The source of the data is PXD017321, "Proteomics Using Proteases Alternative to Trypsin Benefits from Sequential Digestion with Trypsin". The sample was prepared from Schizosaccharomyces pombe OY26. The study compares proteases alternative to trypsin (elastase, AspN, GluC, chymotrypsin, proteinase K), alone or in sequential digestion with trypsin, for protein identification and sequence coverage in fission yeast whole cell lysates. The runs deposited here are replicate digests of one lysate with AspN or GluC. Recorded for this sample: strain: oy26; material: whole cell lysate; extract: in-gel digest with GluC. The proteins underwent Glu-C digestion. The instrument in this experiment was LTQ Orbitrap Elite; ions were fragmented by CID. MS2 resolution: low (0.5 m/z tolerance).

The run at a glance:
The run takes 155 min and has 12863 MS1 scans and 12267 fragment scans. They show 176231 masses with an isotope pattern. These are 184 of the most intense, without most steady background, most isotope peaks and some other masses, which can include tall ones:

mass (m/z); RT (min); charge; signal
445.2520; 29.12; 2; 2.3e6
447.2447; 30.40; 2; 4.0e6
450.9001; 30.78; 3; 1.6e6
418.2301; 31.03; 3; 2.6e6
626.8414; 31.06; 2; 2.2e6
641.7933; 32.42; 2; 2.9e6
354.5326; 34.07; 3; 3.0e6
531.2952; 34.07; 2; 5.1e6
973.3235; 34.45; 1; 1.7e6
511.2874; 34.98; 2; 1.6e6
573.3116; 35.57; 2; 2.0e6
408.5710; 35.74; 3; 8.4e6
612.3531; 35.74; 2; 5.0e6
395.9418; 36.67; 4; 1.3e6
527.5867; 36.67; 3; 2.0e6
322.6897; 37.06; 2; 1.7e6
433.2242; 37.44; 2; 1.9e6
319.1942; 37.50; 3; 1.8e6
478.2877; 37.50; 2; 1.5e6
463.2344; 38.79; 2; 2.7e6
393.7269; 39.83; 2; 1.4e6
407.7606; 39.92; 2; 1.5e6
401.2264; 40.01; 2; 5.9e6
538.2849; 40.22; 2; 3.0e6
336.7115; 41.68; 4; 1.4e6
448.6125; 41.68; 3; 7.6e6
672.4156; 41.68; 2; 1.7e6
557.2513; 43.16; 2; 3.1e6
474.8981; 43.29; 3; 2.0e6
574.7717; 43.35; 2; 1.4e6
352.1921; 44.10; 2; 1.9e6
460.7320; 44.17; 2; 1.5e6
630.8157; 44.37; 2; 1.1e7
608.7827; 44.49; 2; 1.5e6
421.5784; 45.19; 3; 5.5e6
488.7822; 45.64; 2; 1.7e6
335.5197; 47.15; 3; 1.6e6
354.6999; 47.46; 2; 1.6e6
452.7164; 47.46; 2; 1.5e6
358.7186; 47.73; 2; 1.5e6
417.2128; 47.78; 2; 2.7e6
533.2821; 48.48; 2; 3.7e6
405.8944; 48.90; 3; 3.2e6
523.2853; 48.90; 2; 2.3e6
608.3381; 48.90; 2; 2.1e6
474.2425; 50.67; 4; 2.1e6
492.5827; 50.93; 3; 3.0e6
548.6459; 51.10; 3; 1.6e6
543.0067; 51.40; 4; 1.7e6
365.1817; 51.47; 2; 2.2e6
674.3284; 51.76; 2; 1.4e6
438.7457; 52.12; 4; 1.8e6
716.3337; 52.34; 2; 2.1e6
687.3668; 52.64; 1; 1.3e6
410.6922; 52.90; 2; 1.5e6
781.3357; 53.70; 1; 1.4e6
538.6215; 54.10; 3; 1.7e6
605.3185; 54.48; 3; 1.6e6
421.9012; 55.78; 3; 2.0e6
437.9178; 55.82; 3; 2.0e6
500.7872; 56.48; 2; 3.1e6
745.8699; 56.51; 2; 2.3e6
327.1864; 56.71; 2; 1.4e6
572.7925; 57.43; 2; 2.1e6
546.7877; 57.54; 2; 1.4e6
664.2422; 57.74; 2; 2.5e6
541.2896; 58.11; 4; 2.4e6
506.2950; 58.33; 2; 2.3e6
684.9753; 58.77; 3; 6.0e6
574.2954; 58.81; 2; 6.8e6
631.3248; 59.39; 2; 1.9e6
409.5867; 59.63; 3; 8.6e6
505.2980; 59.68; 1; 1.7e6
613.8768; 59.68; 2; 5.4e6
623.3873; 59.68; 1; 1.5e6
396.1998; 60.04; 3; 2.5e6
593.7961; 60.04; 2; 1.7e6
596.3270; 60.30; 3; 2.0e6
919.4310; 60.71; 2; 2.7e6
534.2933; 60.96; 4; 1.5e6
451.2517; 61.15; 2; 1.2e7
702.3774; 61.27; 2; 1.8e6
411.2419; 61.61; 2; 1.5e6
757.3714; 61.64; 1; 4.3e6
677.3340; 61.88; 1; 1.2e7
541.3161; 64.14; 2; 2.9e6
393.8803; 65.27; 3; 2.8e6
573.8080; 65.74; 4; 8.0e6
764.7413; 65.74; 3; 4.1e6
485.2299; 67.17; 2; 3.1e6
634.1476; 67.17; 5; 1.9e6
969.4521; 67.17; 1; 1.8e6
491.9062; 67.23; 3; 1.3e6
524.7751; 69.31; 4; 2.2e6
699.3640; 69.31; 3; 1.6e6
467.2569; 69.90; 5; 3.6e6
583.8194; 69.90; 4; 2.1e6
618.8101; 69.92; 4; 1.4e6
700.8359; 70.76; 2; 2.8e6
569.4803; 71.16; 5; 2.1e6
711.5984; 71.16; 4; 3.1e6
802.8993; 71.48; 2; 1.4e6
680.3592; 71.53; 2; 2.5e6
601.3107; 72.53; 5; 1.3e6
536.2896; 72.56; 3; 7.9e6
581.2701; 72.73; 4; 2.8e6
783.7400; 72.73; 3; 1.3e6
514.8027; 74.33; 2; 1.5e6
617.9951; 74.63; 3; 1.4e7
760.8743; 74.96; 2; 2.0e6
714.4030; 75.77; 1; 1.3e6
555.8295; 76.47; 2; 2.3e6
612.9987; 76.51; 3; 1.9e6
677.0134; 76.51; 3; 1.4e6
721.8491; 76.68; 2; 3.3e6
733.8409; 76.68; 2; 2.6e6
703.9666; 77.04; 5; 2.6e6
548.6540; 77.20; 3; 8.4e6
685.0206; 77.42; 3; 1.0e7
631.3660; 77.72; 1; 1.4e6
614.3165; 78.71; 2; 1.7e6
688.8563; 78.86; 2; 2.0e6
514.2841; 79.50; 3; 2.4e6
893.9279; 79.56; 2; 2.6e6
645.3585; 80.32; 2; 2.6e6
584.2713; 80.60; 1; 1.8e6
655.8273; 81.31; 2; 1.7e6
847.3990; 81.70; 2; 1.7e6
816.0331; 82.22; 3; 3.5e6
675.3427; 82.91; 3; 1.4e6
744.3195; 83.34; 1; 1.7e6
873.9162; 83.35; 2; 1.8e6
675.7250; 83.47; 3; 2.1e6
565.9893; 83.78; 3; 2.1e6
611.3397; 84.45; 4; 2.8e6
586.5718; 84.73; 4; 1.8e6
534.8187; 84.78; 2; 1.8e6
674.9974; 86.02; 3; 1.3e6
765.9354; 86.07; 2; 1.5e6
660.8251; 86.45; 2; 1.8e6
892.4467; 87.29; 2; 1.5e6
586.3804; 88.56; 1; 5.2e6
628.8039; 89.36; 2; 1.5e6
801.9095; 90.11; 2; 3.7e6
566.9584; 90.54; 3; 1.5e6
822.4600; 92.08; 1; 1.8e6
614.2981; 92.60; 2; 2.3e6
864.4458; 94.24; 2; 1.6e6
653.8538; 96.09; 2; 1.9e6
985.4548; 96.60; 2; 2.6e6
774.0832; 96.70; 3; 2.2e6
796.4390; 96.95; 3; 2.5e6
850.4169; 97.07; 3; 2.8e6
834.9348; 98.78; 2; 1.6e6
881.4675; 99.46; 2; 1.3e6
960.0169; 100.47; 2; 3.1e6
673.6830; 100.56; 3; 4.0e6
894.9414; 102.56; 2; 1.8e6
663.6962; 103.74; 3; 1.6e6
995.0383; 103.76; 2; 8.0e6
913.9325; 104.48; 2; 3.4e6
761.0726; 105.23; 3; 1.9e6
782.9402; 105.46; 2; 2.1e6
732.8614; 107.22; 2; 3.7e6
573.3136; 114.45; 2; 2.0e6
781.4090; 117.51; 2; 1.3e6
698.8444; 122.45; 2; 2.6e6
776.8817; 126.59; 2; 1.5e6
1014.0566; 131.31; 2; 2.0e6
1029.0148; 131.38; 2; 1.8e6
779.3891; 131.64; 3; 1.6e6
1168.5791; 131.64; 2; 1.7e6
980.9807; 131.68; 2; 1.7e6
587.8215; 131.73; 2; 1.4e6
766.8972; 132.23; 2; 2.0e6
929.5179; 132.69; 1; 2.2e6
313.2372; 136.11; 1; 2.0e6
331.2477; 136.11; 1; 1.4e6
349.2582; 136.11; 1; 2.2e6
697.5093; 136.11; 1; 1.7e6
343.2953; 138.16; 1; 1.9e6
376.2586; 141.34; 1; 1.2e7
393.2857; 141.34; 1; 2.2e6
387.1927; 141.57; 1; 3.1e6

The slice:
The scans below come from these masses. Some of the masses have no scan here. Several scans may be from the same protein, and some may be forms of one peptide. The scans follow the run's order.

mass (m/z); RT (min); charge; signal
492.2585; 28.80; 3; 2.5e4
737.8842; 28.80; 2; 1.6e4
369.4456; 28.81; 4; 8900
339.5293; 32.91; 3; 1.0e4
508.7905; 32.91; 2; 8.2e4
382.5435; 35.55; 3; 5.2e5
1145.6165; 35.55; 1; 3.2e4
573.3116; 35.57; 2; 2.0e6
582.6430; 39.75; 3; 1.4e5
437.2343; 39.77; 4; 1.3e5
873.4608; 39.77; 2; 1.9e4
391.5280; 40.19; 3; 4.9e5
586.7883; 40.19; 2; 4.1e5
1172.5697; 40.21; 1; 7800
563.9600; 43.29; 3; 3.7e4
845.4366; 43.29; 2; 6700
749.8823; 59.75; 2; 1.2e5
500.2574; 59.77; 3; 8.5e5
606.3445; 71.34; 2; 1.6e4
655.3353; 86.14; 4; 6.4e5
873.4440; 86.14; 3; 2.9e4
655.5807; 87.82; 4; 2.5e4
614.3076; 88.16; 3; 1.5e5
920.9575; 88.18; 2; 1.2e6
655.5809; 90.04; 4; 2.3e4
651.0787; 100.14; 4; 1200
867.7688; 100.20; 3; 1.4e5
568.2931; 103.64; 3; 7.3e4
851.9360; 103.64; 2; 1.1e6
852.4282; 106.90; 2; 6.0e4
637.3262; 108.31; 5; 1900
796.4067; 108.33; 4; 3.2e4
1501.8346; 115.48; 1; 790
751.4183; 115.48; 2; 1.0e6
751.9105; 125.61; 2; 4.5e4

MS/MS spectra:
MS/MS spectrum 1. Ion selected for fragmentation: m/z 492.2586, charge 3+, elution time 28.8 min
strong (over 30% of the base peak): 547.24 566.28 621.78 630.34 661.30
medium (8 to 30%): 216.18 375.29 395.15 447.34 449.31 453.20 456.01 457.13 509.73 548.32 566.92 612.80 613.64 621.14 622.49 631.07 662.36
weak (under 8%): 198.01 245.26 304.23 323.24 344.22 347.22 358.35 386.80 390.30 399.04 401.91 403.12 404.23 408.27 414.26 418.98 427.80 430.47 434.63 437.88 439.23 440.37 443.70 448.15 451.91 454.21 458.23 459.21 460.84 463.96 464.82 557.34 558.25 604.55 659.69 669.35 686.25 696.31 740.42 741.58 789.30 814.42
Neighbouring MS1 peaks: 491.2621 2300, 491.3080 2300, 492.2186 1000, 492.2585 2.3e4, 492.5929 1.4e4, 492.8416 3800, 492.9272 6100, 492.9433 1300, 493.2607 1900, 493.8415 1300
ID: SKQLNDKNATARE, secure, 99%
Interpreted peaks: 216.18 b2, 304.23 y2, 344.22 b3, 375.29 y3, 395.15 y7++, 439.23 b4-H2O, 453.20 y8++, 456.01 b8-H2O++, 457.13 b4, 509.73 y9++, 547.24 y5, 548.32 y5 isotope, 566.28 y10++, 630.34 y11++, 661.30 y6, 662.36 y6 isotope, 686.25 b6, 789.30 y7, 814.42 b7

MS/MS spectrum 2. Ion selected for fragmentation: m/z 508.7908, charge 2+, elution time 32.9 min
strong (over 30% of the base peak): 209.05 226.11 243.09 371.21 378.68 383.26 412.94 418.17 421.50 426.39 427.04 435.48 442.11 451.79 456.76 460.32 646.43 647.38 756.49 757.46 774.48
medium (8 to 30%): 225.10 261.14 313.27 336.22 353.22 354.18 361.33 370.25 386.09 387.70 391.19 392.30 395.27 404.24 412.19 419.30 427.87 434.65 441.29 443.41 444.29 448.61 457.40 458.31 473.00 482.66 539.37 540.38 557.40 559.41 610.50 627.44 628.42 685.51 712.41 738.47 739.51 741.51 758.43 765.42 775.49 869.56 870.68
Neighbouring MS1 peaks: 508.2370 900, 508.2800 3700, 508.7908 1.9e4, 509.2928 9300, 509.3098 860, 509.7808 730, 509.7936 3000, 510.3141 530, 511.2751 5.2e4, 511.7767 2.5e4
ID: NKQSVKALE, secure, 99%
Interpreted peaks: 225.10 b2-H2O, 226.11 b2-NH3, 243.09 b2, 261.14 y2, 353.22 b3-H2O, 354.18 b3-NH3, 371.21 b3, 435.48 b8++, 441.29 b4-NH3, 451.79 y8++, 458.31 b4, 460.32 y4, 539.37 b5-H2O, 557.40 b5, 559.41 y5, 646.43 y6, 647.38 y6 isotope, 685.51 b6, 738.47 b7-H2O, 756.49 b7, 774.48 y7, 775.49 y7 isotope, 869.56 b8

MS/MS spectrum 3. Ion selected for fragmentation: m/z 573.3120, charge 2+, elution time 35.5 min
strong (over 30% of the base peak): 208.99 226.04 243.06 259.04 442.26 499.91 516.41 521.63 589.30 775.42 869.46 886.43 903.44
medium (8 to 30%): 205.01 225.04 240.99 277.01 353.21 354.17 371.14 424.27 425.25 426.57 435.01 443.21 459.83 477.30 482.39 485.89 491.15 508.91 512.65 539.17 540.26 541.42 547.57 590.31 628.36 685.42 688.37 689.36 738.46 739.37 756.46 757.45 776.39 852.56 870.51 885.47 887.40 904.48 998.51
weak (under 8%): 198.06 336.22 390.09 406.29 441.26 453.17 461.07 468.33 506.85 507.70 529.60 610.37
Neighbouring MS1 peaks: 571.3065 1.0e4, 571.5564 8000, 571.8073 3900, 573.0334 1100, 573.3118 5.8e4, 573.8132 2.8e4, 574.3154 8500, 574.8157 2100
Against scan 2, this peptide measures about 129.04 Da heavier. Shared peaks include scan 2's b2, b3, b6, b7 and b8. Shifted by that mass, divided by the ion's charge: scan 2's b8++ to 499.91 (b9++ here), y2 to 390.09 (y3 here), y4 to 589.30 (y5 here), y5 to 688.37 (y6 here), y6 to 775.42 (y7 here).
ID: NKQSVKALEE, secure, 99%
Interpreted peaks: 225.04 b2-H2O, 226.04 b2-NH3, 243.06 b2, 259.04 y2-H2O, 277.01 y2, 353.21 b3-H2O, 371.14 b3, 390.09 y3, 441.26 b4-NH3, 499.91 b9++, 516.41 y9++, 540.26 b5-NH3, 541.42 b5-NH3 isotope, 589.30 y5, 590.31 y5 isotope, 685.42 b6, 688.37 y6, 689.36 y6 isotope, 738.46 b7-H2O, 739.37 b7-NH3, 756.46 b7, 757.45 b7 isotope, 775.42 y7, 776.39 y7 isotope, 852.56 b8-NH3, 869.46 b8, 870.51 b8 isotope, 885.47 y8-H2O, 886.43 y8-NH3, 887.40 y8-NH3 isotope, 903.44 y8, 904.48 y8 isotope, 998.51 b9

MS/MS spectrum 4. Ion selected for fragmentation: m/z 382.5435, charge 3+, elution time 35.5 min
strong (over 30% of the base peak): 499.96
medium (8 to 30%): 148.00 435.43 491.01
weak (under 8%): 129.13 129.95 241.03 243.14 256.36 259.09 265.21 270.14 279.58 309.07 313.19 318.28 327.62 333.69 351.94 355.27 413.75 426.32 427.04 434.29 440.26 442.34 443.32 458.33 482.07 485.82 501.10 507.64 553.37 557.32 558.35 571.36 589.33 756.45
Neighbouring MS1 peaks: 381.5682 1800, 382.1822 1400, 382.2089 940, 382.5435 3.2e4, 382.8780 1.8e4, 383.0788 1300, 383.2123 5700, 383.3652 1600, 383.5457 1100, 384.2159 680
Relative to scan 2, the neutral mass is about 129.04 Da heavier. Recurring here: that scan's b4, b5 and b8++. Moved by the same mass: scan 2's y4 to 589.33 (y5 here).
ID: NKQSVKALEE, secure, 99%
Interpreted peaks: 148.00 y1, 259.09 y2-H2O, 270.14 b5-H2O++, 426.32 b8-H2O++, 435.43 b8++, 458.33 b4, 491.01 b9-H2O++, 499.96 b9++, 557.32 b5, 558.35 b5 isotope, 571.36 y5-H2O, 589.33 y5

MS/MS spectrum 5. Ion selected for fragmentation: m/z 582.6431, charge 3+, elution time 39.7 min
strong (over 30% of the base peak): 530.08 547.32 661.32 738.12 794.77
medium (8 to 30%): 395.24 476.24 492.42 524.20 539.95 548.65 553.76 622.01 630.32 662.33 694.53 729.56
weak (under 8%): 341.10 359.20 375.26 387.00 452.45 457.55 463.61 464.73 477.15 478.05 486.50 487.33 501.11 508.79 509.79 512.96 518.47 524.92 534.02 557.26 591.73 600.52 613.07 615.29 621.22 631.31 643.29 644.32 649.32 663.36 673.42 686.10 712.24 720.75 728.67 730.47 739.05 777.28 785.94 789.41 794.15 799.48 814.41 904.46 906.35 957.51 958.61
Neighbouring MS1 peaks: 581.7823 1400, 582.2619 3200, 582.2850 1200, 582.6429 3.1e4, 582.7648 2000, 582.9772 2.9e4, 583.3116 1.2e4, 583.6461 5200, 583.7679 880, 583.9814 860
Against scan 1, the neutral mass is about 271.15 Da heavier. Shared peaks include scan 1's y3, y5, y6, y7, y7++, y9++ and y11++. Moved by the same mass: that scan's b3 to 615.29 (b6 here), b6 to 957.51 (b9 here).
ID: SAISKQLNDKNATARE, secure, 99%
Interpreted peaks: 359.20 b4, 375.26 y3, 395.24 y7++, 476.24 y4, 477.15 y4 isotope, 492.42 y13+++, 509.79 y9++, 530.08 y14+++, 547.32 y5, 553.76 y15+++, 615.29 b6, 630.32 y11++, 643.29 y6-H2O, 644.32 y6-NH3, 661.32 y6, 662.33 y6 isotope, 694.53 y12++, 738.12 y13++, 789.41 y7, 794.77 y14++, 904.46 y8, 957.51 b9, 958.61 b9 isotope

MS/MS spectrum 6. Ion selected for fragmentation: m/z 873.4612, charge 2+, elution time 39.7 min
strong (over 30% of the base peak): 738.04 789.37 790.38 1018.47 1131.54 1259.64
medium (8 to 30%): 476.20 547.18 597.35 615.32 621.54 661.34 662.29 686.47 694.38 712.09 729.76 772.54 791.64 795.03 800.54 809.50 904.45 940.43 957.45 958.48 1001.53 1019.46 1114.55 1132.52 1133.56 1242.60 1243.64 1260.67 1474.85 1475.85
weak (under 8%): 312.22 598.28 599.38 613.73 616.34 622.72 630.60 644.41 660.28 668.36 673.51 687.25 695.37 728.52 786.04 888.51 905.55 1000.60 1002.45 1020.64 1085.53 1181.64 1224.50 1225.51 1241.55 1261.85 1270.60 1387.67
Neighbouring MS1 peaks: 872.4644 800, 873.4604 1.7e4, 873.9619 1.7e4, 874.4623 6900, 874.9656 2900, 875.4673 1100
Same neutral mass as scan 5, in a different charge state and at about the same time. Recurring here: scan 5's b9, y4, y5, y6, y7, y8, y12++ and y13++.
ID: SAISKQLNDKNATARE, secure, 99%
Interpreted peaks: 476.20 y4, 547.18 y5, 597.35 b6-H2O, 615.32 b6, 616.34 b6 isotope, 621.54 y11-H2O++, 644.41 y6-NH3, 661.34 y6, 662.29 y6 isotope, 686.47 b13++, 694.38 y12++, 728.52 b7, 738.04 y13++, 789.37 y7, 790.38 y7 isotope, 904.45 y8, 905.55 y8 isotope, 940.43 b9-NH3, 957.45 b9, 958.48 b9 isotope, 1000.60 y9-H2O, 1001.53 y9-NH3, 1002.45 y9-NH3 isotope, 1018.47 y9, 1019.46 y9 isotope, 1085.53 b10, 1114.55 y10-NH3, 1131.54 y10, 1132.52 y10 isotope, 1181.64 b11-H2O, 1241.55 y11-H2O, 1242.60 y11-NH3, 1243.64 y11-NH3 isotope, 1259.64 y11, 1260.67 y11 isotope, 1270.60 b12, 1387.67 y12, 1474.85 y13, 1475.85 y13 isotope

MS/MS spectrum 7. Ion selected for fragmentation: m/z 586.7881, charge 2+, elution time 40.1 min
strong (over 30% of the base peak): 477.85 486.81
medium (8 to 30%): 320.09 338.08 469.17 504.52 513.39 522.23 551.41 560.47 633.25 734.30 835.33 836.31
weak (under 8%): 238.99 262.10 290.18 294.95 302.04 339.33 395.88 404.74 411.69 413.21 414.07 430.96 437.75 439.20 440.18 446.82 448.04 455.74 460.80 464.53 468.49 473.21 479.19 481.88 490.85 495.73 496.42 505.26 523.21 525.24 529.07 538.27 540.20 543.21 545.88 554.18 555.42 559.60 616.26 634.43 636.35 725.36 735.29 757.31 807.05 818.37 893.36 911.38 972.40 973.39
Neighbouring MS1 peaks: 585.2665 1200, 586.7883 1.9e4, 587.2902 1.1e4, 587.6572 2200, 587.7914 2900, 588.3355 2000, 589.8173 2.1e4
ID: SIHTTGKWNE, secure, 99%
Interpreted peaks: 262.10 y2, 320.09 b3-H2O, 338.08 b3, 439.20 b4, 440.18 b4 isotope, 448.04 y3, 477.85 y8-H2O++, 486.81 y8++, 513.39 b9++, 522.23 b5-H2O, 523.21 b5-H2O isotope, 540.20 b5, 616.26 y5-NH3, 633.25 y5, 634.43 y5 isotope, 725.36 b7, 734.30 y6, 735.29 y6 isotope, 818.37 y7-NH3, 835.33 y7, 836.31 y7 isotope, 893.36 b8-H2O, 911.38 b8, 972.40 y8, 973.39 y8 isotope

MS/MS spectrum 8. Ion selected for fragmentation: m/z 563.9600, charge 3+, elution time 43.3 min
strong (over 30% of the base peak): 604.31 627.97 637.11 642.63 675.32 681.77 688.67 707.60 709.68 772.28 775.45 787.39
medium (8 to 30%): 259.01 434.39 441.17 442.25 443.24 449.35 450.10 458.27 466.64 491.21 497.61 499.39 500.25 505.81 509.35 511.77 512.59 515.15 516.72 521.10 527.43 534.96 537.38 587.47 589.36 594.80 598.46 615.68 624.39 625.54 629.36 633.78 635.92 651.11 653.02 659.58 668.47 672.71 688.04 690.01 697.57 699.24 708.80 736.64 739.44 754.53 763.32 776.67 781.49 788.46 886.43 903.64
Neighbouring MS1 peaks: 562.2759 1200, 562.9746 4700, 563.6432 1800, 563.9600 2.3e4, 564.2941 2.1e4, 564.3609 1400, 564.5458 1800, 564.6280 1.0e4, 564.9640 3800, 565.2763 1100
Relative to scan 3, this peptide measures about 544.25 Da heavier. Recurring here: that scan's y5 and y7. Shifted by that mass, divided by the ion's charge: scan 3's b2 to 787.39 (b7 here), b9++ to 772.28 (b14++ here).
ID: [Acetyl]-SAKSENKQSVKALEE, secure, 99%
Interpreted peaks: 443.24 y4-H2O or y8-H2O++, 458.27 b8++, 589.36 y5, 651.11 b12++, 681.77 y12++, 707.60 b13++, 772.28 b14++, 775.45 y7, 787.39 b7, 788.46 b7 isotope

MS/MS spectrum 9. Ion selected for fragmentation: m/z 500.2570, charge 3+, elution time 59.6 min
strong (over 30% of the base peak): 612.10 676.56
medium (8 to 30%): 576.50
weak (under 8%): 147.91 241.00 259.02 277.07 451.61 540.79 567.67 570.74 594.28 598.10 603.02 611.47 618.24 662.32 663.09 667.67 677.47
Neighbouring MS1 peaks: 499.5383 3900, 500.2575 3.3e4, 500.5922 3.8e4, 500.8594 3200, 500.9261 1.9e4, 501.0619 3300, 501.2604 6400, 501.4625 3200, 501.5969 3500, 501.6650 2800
ID: LLKHLTVC[Carbamidomethyl]DAAEE, probable, 90%
Interpreted peaks: 147.91 y1, 259.02 y2-H2O, 576.50 b10++, 603.02 b11-H2O++, 612.10 b11++, 676.56 b12++

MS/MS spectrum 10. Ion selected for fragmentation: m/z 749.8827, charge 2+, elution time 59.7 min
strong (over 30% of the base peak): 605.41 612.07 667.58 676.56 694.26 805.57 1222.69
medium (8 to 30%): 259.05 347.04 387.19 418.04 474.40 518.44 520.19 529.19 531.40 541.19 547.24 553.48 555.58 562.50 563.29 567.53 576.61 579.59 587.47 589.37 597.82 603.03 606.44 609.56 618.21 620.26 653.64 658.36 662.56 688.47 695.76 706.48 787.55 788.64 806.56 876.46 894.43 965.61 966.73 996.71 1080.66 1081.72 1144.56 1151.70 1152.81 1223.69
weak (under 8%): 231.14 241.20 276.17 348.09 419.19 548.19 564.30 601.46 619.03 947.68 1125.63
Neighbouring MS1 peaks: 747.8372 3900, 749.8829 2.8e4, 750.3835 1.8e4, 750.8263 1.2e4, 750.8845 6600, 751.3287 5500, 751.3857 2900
ID: LLKHLTVC[Carbamidomethyl]DAAEE, secure, 99%
Interpreted peaks: 419.19 y4, 474.40 b4-H2O, 587.47 b5-H2O, 605.41 b5, 606.44 b5 isotope, 612.07 b11++, 667.58 b12-H2O++, 676.56 b12++, 688.47 b6-H2O, 694.26 y6, 706.48 b6, 787.55 b7-H2O, 788.64 b7-H2O isotope, 805.57 b7, 806.56 b7 isotope, 894.43 y8, 947.68 b8-H2O, 965.61 b8, 966.73 b8 isotope, 1080.66 b9, 1081.72 b9 isotope, 1144.56 y10, 1151.70 b10, 1152.81 b10 isotope, 1222.69 b11, 1223.69 b11 isotope

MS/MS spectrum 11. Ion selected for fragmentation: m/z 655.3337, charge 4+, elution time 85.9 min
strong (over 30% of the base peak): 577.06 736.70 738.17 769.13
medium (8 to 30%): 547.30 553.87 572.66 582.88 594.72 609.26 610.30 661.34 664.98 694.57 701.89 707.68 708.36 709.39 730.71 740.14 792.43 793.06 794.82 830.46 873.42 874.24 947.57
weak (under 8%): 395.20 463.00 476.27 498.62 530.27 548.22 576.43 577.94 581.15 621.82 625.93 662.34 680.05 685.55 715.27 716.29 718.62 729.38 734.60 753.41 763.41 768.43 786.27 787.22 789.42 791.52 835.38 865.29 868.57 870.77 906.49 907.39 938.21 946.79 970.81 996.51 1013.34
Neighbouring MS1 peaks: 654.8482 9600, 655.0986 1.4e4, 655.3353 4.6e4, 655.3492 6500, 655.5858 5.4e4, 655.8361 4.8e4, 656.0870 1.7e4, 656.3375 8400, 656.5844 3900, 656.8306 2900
Relative to scan 6, the neutral mass is about 872.40 Da heavier. Shared peaks include scan 6's y4, y5, y6, y7, y12++ and y13++.
ID: QDAPSQVFSAISKQLNDKNATARE, secure, 99%
Interpreted peaks: 476.27 y4, 547.30 y5, 548.22 y5 isotope, 553.87 y15+++, 582.88 y16+++, 609.26 b6-H2O, 661.34 y6, 662.34 y6 isotope, 664.98 y18+++, 694.57 y12++, 707.68 y19+++, 708.36 b7-H2O, 736.70 y20+++, 738.17 y13++, 769.13 y21+++, 789.42 y7, 794.82 y14++, 873.42 b8 or y16++, 996.51 y18++

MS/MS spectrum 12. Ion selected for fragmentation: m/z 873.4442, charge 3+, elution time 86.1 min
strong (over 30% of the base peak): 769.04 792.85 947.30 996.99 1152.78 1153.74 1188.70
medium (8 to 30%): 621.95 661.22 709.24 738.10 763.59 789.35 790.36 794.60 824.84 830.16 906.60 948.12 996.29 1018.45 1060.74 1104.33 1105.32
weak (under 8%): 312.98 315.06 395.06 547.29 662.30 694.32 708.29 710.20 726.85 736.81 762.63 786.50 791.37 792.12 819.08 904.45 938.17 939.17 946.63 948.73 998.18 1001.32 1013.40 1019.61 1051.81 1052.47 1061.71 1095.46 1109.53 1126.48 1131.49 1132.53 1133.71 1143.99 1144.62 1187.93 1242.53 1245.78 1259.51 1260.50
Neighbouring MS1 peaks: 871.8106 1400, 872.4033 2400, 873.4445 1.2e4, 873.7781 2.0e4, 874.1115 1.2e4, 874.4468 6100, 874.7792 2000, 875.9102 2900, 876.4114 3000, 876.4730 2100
Same neutral mass as scan 11, in a different charge state and at about the same time. Recurring here: scan 11's y5, y6, y7, y12++, y13++, y14++, y18++ and y21+++.
ID: QDAPSQVFSAISKQLNDKNATARE, secure, 99%
Interpreted peaks: 315.06 b3, 547.29 y5, 661.22 y6, 662.30 y6 isotope, 694.32 y12++, 708.29 b7-H2O, 709.24 b7-NH3 or b20-H2O+++, 738.10 y13++, 769.04 y21+++, 789.35 y7, 790.36 y7 isotope, 794.60 y14++, 824.84 y23-H2O+++ or b23+++, 830.16 y15++, 904.45 y8, 906.60 b17-H2O++, 947.30 y17++, 996.99 y18++, 1013.40 b10-H2O, 1018.45 y9, 1019.61 y9 isotope, 1060.74 y19++, 1104.33 y20++, 1126.48 b11-H2O, 1131.49 y10, 1132.53 y10 isotope, 1144.62 b11, 1152.78 y21++, 1242.53 y11-NH3, 1245.78 y23++, 1259.51 y11, 1260.50 y11 isotope

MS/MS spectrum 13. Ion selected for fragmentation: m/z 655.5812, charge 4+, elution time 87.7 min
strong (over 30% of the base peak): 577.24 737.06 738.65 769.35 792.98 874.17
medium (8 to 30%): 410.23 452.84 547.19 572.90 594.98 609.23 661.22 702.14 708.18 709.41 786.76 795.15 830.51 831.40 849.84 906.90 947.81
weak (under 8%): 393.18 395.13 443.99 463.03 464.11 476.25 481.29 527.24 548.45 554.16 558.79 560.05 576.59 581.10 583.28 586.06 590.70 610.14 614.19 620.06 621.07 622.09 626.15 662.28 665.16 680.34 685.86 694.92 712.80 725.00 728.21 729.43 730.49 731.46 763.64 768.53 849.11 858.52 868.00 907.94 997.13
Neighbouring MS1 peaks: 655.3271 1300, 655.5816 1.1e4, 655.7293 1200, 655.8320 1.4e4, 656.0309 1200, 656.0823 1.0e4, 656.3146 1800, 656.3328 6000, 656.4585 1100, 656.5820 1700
Against scan 12, the neutral mass is about 0.98 Da heavier. Recurring here: that scan's y5, y6, y15++, y18++ and y21+++.
ID: QDAPSQVFSAISKQLN[Deamidated]DKNATARE, favoured, 70%; alternatively QDAPSQVFSAISKQ[Deamidated]LNDKNATARE, outside chance, 15%; alternatively QDAPSQVFSAISKQLNDKN[Deamidated]ATARE, outside chance, 10%
These differ only in where the modification sits.
Interpreted peaks for the leading candidate: 452.84 y8++, 476.25 y4, 547.19 y5, 609.23 b6-H2O, 661.22 y6, 662.28 y6 isotope, 694.92 y12++, 737.06 y20+++, 738.65 y13++, 769.35 y21+++, 792.98 y22+++, 795.15 y14++, 830.51 y15++, 831.40 y23+++, 874.17 y16++, 906.90 b17-H2O++, 947.81 y17++, 997.13 y18++

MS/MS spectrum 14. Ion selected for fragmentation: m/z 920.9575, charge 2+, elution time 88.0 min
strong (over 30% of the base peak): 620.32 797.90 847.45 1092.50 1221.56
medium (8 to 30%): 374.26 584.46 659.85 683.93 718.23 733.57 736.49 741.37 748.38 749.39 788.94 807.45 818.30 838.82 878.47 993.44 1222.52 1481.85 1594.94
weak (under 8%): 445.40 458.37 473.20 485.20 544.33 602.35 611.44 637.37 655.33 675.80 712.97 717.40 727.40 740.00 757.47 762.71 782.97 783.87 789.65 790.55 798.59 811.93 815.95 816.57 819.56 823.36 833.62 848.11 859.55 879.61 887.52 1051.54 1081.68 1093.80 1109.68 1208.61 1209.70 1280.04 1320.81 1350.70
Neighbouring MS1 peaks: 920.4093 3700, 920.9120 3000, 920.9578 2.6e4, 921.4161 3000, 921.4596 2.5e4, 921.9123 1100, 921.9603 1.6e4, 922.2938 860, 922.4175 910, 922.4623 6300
ID: AVANHGSVAADVEPYLVE, secure, 99%
Interpreted peaks: 602.35 y5-H2O, 620.32 y5, 637.37 b7, 659.85 b14++, 718.23 b8-H2O, 736.49 b8, 741.37 b15++, 749.39 y6, 788.94 b16-H2O++, 797.90 b16++, 807.45 b9, 847.45 b17++, 878.47 b10, 879.61 b10 isotope, 993.44 b11, 1092.50 b12, 1221.56 b13, 1222.52 b13 isotope, 1481.85 b15, 1594.94 b16

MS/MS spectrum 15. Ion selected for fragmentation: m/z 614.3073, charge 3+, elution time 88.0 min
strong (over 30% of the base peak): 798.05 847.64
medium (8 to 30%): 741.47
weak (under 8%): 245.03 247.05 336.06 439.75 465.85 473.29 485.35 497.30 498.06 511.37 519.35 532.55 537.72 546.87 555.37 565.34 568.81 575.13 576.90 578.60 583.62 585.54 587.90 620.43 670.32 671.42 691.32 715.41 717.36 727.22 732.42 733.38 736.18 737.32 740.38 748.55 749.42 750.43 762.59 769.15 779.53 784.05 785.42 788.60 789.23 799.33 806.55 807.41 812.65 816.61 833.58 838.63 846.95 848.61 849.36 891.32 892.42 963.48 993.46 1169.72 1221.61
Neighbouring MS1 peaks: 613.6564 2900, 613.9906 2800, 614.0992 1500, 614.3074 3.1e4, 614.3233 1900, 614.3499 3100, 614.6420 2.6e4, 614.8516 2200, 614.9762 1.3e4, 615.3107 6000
Same neutral mass as scan 14, at another charge and at about the same time. The peaks in common include scan 14's b8, b9, b11, b15++, b16++, b17++ and y6.
ID: AVANHGSVAADVEPYLVE, secure, 99%
Interpreted peaks: 439.75 b10++, 497.30 b11++, 546.87 b12++, 736.18 b8, 737.32 b8 isotope, 741.47 b15++, 749.42 y6, 750.43 y6 isotope, 798.05 b16++, 807.41 b9, 838.63 b17-H2O++, 847.64 b17++, 993.46 b11

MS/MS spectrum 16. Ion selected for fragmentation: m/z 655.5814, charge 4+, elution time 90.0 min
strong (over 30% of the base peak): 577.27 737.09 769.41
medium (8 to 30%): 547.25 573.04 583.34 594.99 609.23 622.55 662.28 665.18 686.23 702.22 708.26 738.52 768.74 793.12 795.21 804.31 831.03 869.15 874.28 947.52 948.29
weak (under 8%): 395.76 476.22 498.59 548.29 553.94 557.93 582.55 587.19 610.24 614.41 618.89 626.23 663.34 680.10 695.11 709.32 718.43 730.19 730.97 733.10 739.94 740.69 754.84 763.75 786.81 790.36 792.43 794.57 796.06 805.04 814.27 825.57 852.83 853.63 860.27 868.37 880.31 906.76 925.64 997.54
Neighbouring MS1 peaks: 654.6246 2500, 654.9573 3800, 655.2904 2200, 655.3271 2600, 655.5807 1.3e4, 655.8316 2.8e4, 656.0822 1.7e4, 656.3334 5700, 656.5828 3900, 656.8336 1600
Compared with scan 12, this peptide measures about 0.99 Da heavier. Recurring here: that scan's y5, y13++, y17++ and y21+++.
ID: QDAPSQVFSAISKQLNDKN[Deamidated]ATARE, probable, 95%
Interpreted peaks: 476.22 y4, 547.25 y5, 548.29 y5 isotope, 583.34 y16+++, 609.23 b6-H2O, 662.28 y6, 663.34 y6 isotope, 665.18 y18+++, 708.26 b7-H2O, 737.09 y20+++, 738.52 y13++, 769.41 y21+++, 790.36 y7, 795.21 y14++, 874.28 y16++, 947.52 y17++

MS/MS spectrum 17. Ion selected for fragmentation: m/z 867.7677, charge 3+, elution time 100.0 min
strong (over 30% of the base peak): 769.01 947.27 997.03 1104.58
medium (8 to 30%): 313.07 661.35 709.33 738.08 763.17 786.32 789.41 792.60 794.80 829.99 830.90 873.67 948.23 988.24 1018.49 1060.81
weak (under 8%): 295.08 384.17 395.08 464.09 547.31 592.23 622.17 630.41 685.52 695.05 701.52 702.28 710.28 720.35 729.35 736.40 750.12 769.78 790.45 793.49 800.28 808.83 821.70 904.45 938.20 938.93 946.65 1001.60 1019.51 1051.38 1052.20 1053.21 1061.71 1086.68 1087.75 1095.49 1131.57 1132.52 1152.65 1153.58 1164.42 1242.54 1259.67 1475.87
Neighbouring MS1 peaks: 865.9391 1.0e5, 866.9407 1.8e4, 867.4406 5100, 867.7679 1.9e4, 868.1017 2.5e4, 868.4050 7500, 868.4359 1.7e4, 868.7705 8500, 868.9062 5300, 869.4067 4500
Relative to scan 11, the neutral mass is about 17.02 Da lighter. The peaks in common include that scan's y5, y6, y7, y13++, y14++ and y21+++.
ID: [Gln->pyro-Glu]-QDAPSQVFSAISKQLNDKNATARE, secure, 99%
Interpreted peaks: 395.08 b4, 464.09 b5-H2O, 547.31 y5, 592.23 b6-H2O, 630.41 y11++, 661.35 y6, 709.33 b7, 710.28 b7 isotope, 738.08 y13++, 763.17 y21-H2O+++ or y21-NH3+++, 769.01 y21+++, 789.41 y7, 790.45 y7 isotope, 792.60 b15++ or y22+++, 794.80 y14++, 829.99 y15++, 873.67 y16++, 904.45 y8, 947.27 y17++, 997.03 y18++, 1018.49 y9, 1019.51 y9 isotope, 1060.81 y19++, 1131.57 y10, 1132.52 y10 isotope, 1152.65 y21++, 1259.67 y11

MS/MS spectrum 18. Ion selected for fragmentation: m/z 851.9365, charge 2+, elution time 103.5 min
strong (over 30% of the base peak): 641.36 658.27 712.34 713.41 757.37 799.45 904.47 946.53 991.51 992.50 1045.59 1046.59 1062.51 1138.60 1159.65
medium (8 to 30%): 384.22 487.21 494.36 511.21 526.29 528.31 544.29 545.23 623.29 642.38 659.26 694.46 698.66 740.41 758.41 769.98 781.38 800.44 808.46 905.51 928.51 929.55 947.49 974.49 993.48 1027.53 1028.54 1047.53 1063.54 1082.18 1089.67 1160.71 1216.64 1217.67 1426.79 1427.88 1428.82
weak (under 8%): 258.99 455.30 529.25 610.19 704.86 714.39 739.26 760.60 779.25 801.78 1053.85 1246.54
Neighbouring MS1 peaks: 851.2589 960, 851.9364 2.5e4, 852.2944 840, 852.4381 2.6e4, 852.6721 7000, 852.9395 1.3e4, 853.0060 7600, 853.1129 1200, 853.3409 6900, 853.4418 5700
ID: ADAAKALASFVNGPIEE, secure, 99%
Interpreted peaks: 258.99 y2-H2O, 487.21 y4, 511.21 b6-NH3, 526.29 y5-H2O, 528.31 b6, 529.25 b6 isotope, 544.29 y5, 545.23 y5 isotope, 623.29 b7-H2O, 641.36 b7, 642.38 b7 isotope, 658.27 y6, 659.26 y6 isotope, 694.46 b8-H2O, 704.86 b15-H2O++, 712.34 b8, 713.41 b8 isotope, 739.26 y7-H2O, 740.41 y7-NH3, 757.37 y7, 758.41 y7 isotope, 781.38 b9-H2O, 799.45 b9, 800.44 b9 isotope, 904.47 y8, 905.51 y8 isotope, 928.51 b10-H2O, 946.53 b10, 947.49 b10 isotope, 974.49 y9-NH3, 991.51 y9, 992.50 y9 isotope, 1027.53 b11-H2O, 1045.59 b11, 1046.59 b11 isotope, 1062.51 y10, 1063.54 y10 isotope, 1159.65 b12, 1160.71 b12 isotope, 1216.64 b13, 1217.67 b13 isotope, 1246.54 y12, 1426.79 b15, 1427.88 b15 isotope

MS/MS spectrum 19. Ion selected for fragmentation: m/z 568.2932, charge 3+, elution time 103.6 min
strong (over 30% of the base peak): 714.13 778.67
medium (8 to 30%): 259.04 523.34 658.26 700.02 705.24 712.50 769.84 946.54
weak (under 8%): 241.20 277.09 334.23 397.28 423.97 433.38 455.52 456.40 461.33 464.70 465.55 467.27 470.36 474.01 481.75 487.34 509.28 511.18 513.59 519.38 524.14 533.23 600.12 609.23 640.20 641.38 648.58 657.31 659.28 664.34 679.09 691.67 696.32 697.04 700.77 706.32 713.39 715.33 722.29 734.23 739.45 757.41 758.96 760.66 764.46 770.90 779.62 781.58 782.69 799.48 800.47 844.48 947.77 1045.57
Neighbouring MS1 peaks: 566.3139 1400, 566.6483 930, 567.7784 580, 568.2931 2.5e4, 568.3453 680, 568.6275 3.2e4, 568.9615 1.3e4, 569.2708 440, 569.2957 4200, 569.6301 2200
The same neutral mass as scan 18, at another charge and at about the same time. Recurring here: scan 18's b7, b8, b9, b10, b11, y4, y6 and y7.
ID: ADAAKALASFVNGPIEE, secure, 99%
Interpreted peaks: 259.04 y2-H2O, 277.09 y2, 474.01 b10++, 487.34 y4, 523.34 b11++, 641.38 b7, 657.31 b14++, 658.26 y6, 659.28 y6 isotope, 705.24 b15-H2O++ or b15-NH3++, 712.50 b8, 713.39 b8 isotope, 714.13 b15++, 739.45 y7-H2O, 757.41 y7, 769.84 b16-H2O++ or b16-NH3++, 778.67 b16++, 799.48 b9, 800.47 b9 isotope, 946.54 b10, 1045.57 b11

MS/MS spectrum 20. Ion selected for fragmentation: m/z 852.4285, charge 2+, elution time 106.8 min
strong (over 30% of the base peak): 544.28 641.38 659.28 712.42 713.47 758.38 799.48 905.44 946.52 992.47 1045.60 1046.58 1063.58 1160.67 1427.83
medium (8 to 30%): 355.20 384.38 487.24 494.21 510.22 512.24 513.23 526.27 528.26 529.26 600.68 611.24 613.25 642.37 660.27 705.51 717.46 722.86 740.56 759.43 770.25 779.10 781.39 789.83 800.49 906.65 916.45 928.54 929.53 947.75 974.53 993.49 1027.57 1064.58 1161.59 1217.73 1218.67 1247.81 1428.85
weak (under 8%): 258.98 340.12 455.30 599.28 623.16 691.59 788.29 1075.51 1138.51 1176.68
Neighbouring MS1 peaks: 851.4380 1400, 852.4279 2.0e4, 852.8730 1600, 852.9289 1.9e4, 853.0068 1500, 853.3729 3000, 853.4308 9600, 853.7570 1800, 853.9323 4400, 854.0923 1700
Against scan 18, the neutral mass is about 0.98 Da heavier. Recurring here: that scan's b6, b7, b8, b9, b10, b11, y4 and y5.
ID: ADAAKALASFVN[Deamidated]GPIEE, secure, 99%
Interpreted peaks: 258.98 y2-H2O, 487.24 y4, 510.22 b6-H2O, 526.27 y5-H2O, 528.26 b6, 544.28 y5, 641.38 b7, 642.37 b7 isotope, 659.28 y6, 660.27 y6 isotope, 712.42 b8, 713.47 b8 isotope, 758.38 y7, 779.10 b16++, 781.39 b9-H2O, 799.48 b9, 800.49 b9 isotope, 905.44 y8, 928.54 b10-H2O, 946.52 b10, 974.53 y9-H2O, 992.47 y9, 993.49 y9 isotope, 1027.57 b11-H2O, 1045.60 b11, 1046.58 b11 isotope, 1063.58 y10, 1064.58 y10 isotope, 1160.67 b12, 1161.59 b12 isotope, 1176.68 y11, 1217.73 b13, 1218.67 b13 isotope, 1427.83 b15, 1428.85 b15 isotope

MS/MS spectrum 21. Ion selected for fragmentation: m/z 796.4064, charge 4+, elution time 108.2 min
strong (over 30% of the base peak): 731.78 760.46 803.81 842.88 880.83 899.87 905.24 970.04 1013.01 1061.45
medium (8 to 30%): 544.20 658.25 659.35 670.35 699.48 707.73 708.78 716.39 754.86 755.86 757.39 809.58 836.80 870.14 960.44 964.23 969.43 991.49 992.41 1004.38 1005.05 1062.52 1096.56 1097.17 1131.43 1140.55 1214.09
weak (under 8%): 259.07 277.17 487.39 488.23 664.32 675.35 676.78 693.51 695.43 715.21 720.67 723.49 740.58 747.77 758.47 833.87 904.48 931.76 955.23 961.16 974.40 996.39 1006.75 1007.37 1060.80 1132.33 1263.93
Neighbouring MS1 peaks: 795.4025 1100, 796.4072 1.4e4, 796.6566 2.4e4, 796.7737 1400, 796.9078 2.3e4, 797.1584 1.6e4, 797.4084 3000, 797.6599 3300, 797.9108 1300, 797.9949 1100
Against scan 18, the neutral mass is about 1479.74 Da heavier. The peaks in common include scan 18's y4, y5, y6, y7, y8 and y9.
ID: LLKHLTVC[Carbamidomethyl]DAAEEADAAKALASFVNGPIEE, secure, 99%
Interpreted peaks: 259.07 y2-H2O, 277.17 y2, 487.39 y4, 544.20 y5, 658.25 y6, 659.35 y6 isotope, 670.35 b19+++, 707.73 b20+++, 723.49 y14++, 731.78 b21+++, 757.39 y7, 758.47 y7 isotope, 760.46 b22+++, 809.58 b23+++, 833.87 b15++, 842.88 b24+++ or y17-H2O++, 880.83 b25+++, 899.87 b26+++, 904.48 y8, 905.24 b17++, 960.44 b18-NH3++ or b18-H2O++, 974.40 y9-NH3, 991.49 y9, 1004.38 b19++, 1013.01 b29+++, 1061.45 b20++, 1096.56 b21++, 1131.43 b22-H2O++ or b22-NH3++, 1140.55 b22++, 1214.09 b23++

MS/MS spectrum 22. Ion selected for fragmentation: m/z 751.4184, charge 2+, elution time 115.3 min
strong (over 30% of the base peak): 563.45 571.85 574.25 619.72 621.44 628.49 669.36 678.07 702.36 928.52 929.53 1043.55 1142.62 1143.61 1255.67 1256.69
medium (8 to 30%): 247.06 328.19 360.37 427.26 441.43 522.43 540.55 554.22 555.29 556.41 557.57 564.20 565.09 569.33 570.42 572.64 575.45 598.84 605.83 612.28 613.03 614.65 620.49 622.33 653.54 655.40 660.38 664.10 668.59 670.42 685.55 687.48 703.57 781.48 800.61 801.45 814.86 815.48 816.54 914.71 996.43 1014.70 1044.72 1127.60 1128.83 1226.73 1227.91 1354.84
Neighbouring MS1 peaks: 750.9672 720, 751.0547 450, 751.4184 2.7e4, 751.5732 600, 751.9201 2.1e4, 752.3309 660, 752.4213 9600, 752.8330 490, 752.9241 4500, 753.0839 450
ID: KMNSLQLLDVLVE, secure, 99%
Interpreted peaks: 247.06 y2, 522.43 b9++, 571.85 b10++, 574.25 y5 or b5, 628.49 b11++, 678.07 b12++, 687.48 y6, 702.36 b6, 800.61 y7, 815.48 b7, 928.52 y8, 929.53 y8 isotope, 1043.55 b9, 1044.72 b9 isotope, 1142.62 b10, 1143.61 b10 isotope, 1255.67 b11, 1256.69 b11 isotope, 1354.84 b12

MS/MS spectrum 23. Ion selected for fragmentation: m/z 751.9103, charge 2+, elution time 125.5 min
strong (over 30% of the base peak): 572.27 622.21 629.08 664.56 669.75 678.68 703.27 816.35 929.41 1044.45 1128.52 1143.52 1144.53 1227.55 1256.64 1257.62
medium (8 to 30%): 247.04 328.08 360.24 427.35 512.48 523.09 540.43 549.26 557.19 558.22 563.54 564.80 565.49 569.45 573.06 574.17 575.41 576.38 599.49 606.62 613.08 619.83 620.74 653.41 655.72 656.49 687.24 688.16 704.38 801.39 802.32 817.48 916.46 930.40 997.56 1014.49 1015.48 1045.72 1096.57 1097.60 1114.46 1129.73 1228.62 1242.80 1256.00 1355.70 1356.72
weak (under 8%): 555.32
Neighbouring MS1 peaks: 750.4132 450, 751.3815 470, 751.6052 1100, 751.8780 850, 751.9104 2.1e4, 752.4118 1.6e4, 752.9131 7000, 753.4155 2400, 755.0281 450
Against scan 22, this peptide measures about 0.98 Da heavier. Shared peaks include scan 22's b10++, y2 and y6.
ID: KMN[Deamidated]SLQLLDVLVE, probable, 90%
Interpreted peaks: 247.04 y2, 360.24 y3, 557.19 b5-H2O, 572.27 b10++, 687.24 y6, 703.27 b6, 704.38 b6 isotope, 816.35 b7, 817.48 b7 isotope, 929.41 b8, 930.40 b8 isotope, 1044.45 b9, 1128.52 y10, 1143.52 b10, 1144.53 b10 isotope, 1256.64 b11, 1257.62 b11 isotope, 1355.70 b12

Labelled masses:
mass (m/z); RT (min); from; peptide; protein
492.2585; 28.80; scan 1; SKQLNDKNATARE; tef3
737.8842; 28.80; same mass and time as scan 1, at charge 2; SKQLNDKNATARE; tef3
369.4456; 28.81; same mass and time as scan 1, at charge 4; SKQLNDKNATARE; tef3
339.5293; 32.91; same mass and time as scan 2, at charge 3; NKQSVKALE; tef3
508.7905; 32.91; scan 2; NKQSVKALE; tef3
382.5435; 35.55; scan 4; NKQSVKALEE; tef3
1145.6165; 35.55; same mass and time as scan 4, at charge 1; NKQSVKALEE; tef3
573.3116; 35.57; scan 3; NKQSVKALEE; tef3
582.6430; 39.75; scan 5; SAISKQLNDKNATARE; tef3
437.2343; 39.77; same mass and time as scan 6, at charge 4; SAISKQLNDKNATARE; tef3
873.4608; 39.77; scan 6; SAISKQLNDKNATARE; tef3
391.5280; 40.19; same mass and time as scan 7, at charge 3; SIHTTGKWNE; tef3
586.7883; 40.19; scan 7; SIHTTGKWNE; tef3
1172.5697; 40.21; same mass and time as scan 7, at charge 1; SIHTTGKWNE; tef3
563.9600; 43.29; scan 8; [Acetyl]-SAKSENKQSVKALEE; tef3
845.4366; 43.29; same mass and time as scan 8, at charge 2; [Acetyl]-SAKSENKQSVKALEE; tef3
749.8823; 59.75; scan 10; LLKHLTVC[Carbamidomethyl]DAAEE; tef3
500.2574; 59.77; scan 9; LLKHLTVC[Carbamidomethyl]DAAEE; tef3
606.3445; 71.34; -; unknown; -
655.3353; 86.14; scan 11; QDAPSQVFSAISKQLNDKNATARE; tef3
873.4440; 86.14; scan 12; QDAPSQVFSAISKQLNDKNATARE; tef3
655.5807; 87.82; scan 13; QDAPSQVFSAISKQLN[Deamidated]DKNATARE (site uncertain); tef3
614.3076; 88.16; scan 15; AVANHGSVAADVEPYLVE; tef3
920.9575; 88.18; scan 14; AVANHGSVAADVEPYLVE; tef3
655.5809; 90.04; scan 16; QDAPSQVFSAISKQLNDKN[Deamidated]ATARE; tef3
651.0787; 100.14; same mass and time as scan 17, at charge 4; [Gln->pyro-Glu]-QDAPSQVFSAISKQLNDKNATARE; tef3
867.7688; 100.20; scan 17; [Gln->pyro-Glu]-QDAPSQVFSAISKQLNDKNATARE; tef3
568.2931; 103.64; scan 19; ADAAKALASFVNGPIEE; tef3
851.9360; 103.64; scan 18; ADAAKALASFVNGPIEE; tef3
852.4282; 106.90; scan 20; ADAAKALASFVN[Deamidated]GPIEE; tef3
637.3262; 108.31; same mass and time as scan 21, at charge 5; LLKHLTVC[Carbamidomethyl]DAAEEADAAKALASFVNGPIEE; tef3
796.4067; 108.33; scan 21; LLKHLTVC[Carbamidomethyl]DAAEEADAAKALASFVNGPIEE; tef3
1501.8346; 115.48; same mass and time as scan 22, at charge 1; KMNSLQLLDVLVE; tef3
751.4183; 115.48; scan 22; KMNSLQLLDVLVE; tef3
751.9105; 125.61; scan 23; KMN[Deamidated]SLQLLDVLVE; tef3

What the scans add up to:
- Scans 1, 2, 3, 4, 5, 6, 7, 8, 9, 10, 11, 12, 13, 14, 15, 16, 17, 18, 19, 20, 21, 22 and 23: 12 peptides of Elongation factor 3 (tef3, O94489). These scans cover residues 2-70, 78-95 and 141-163 of its 1047 residues.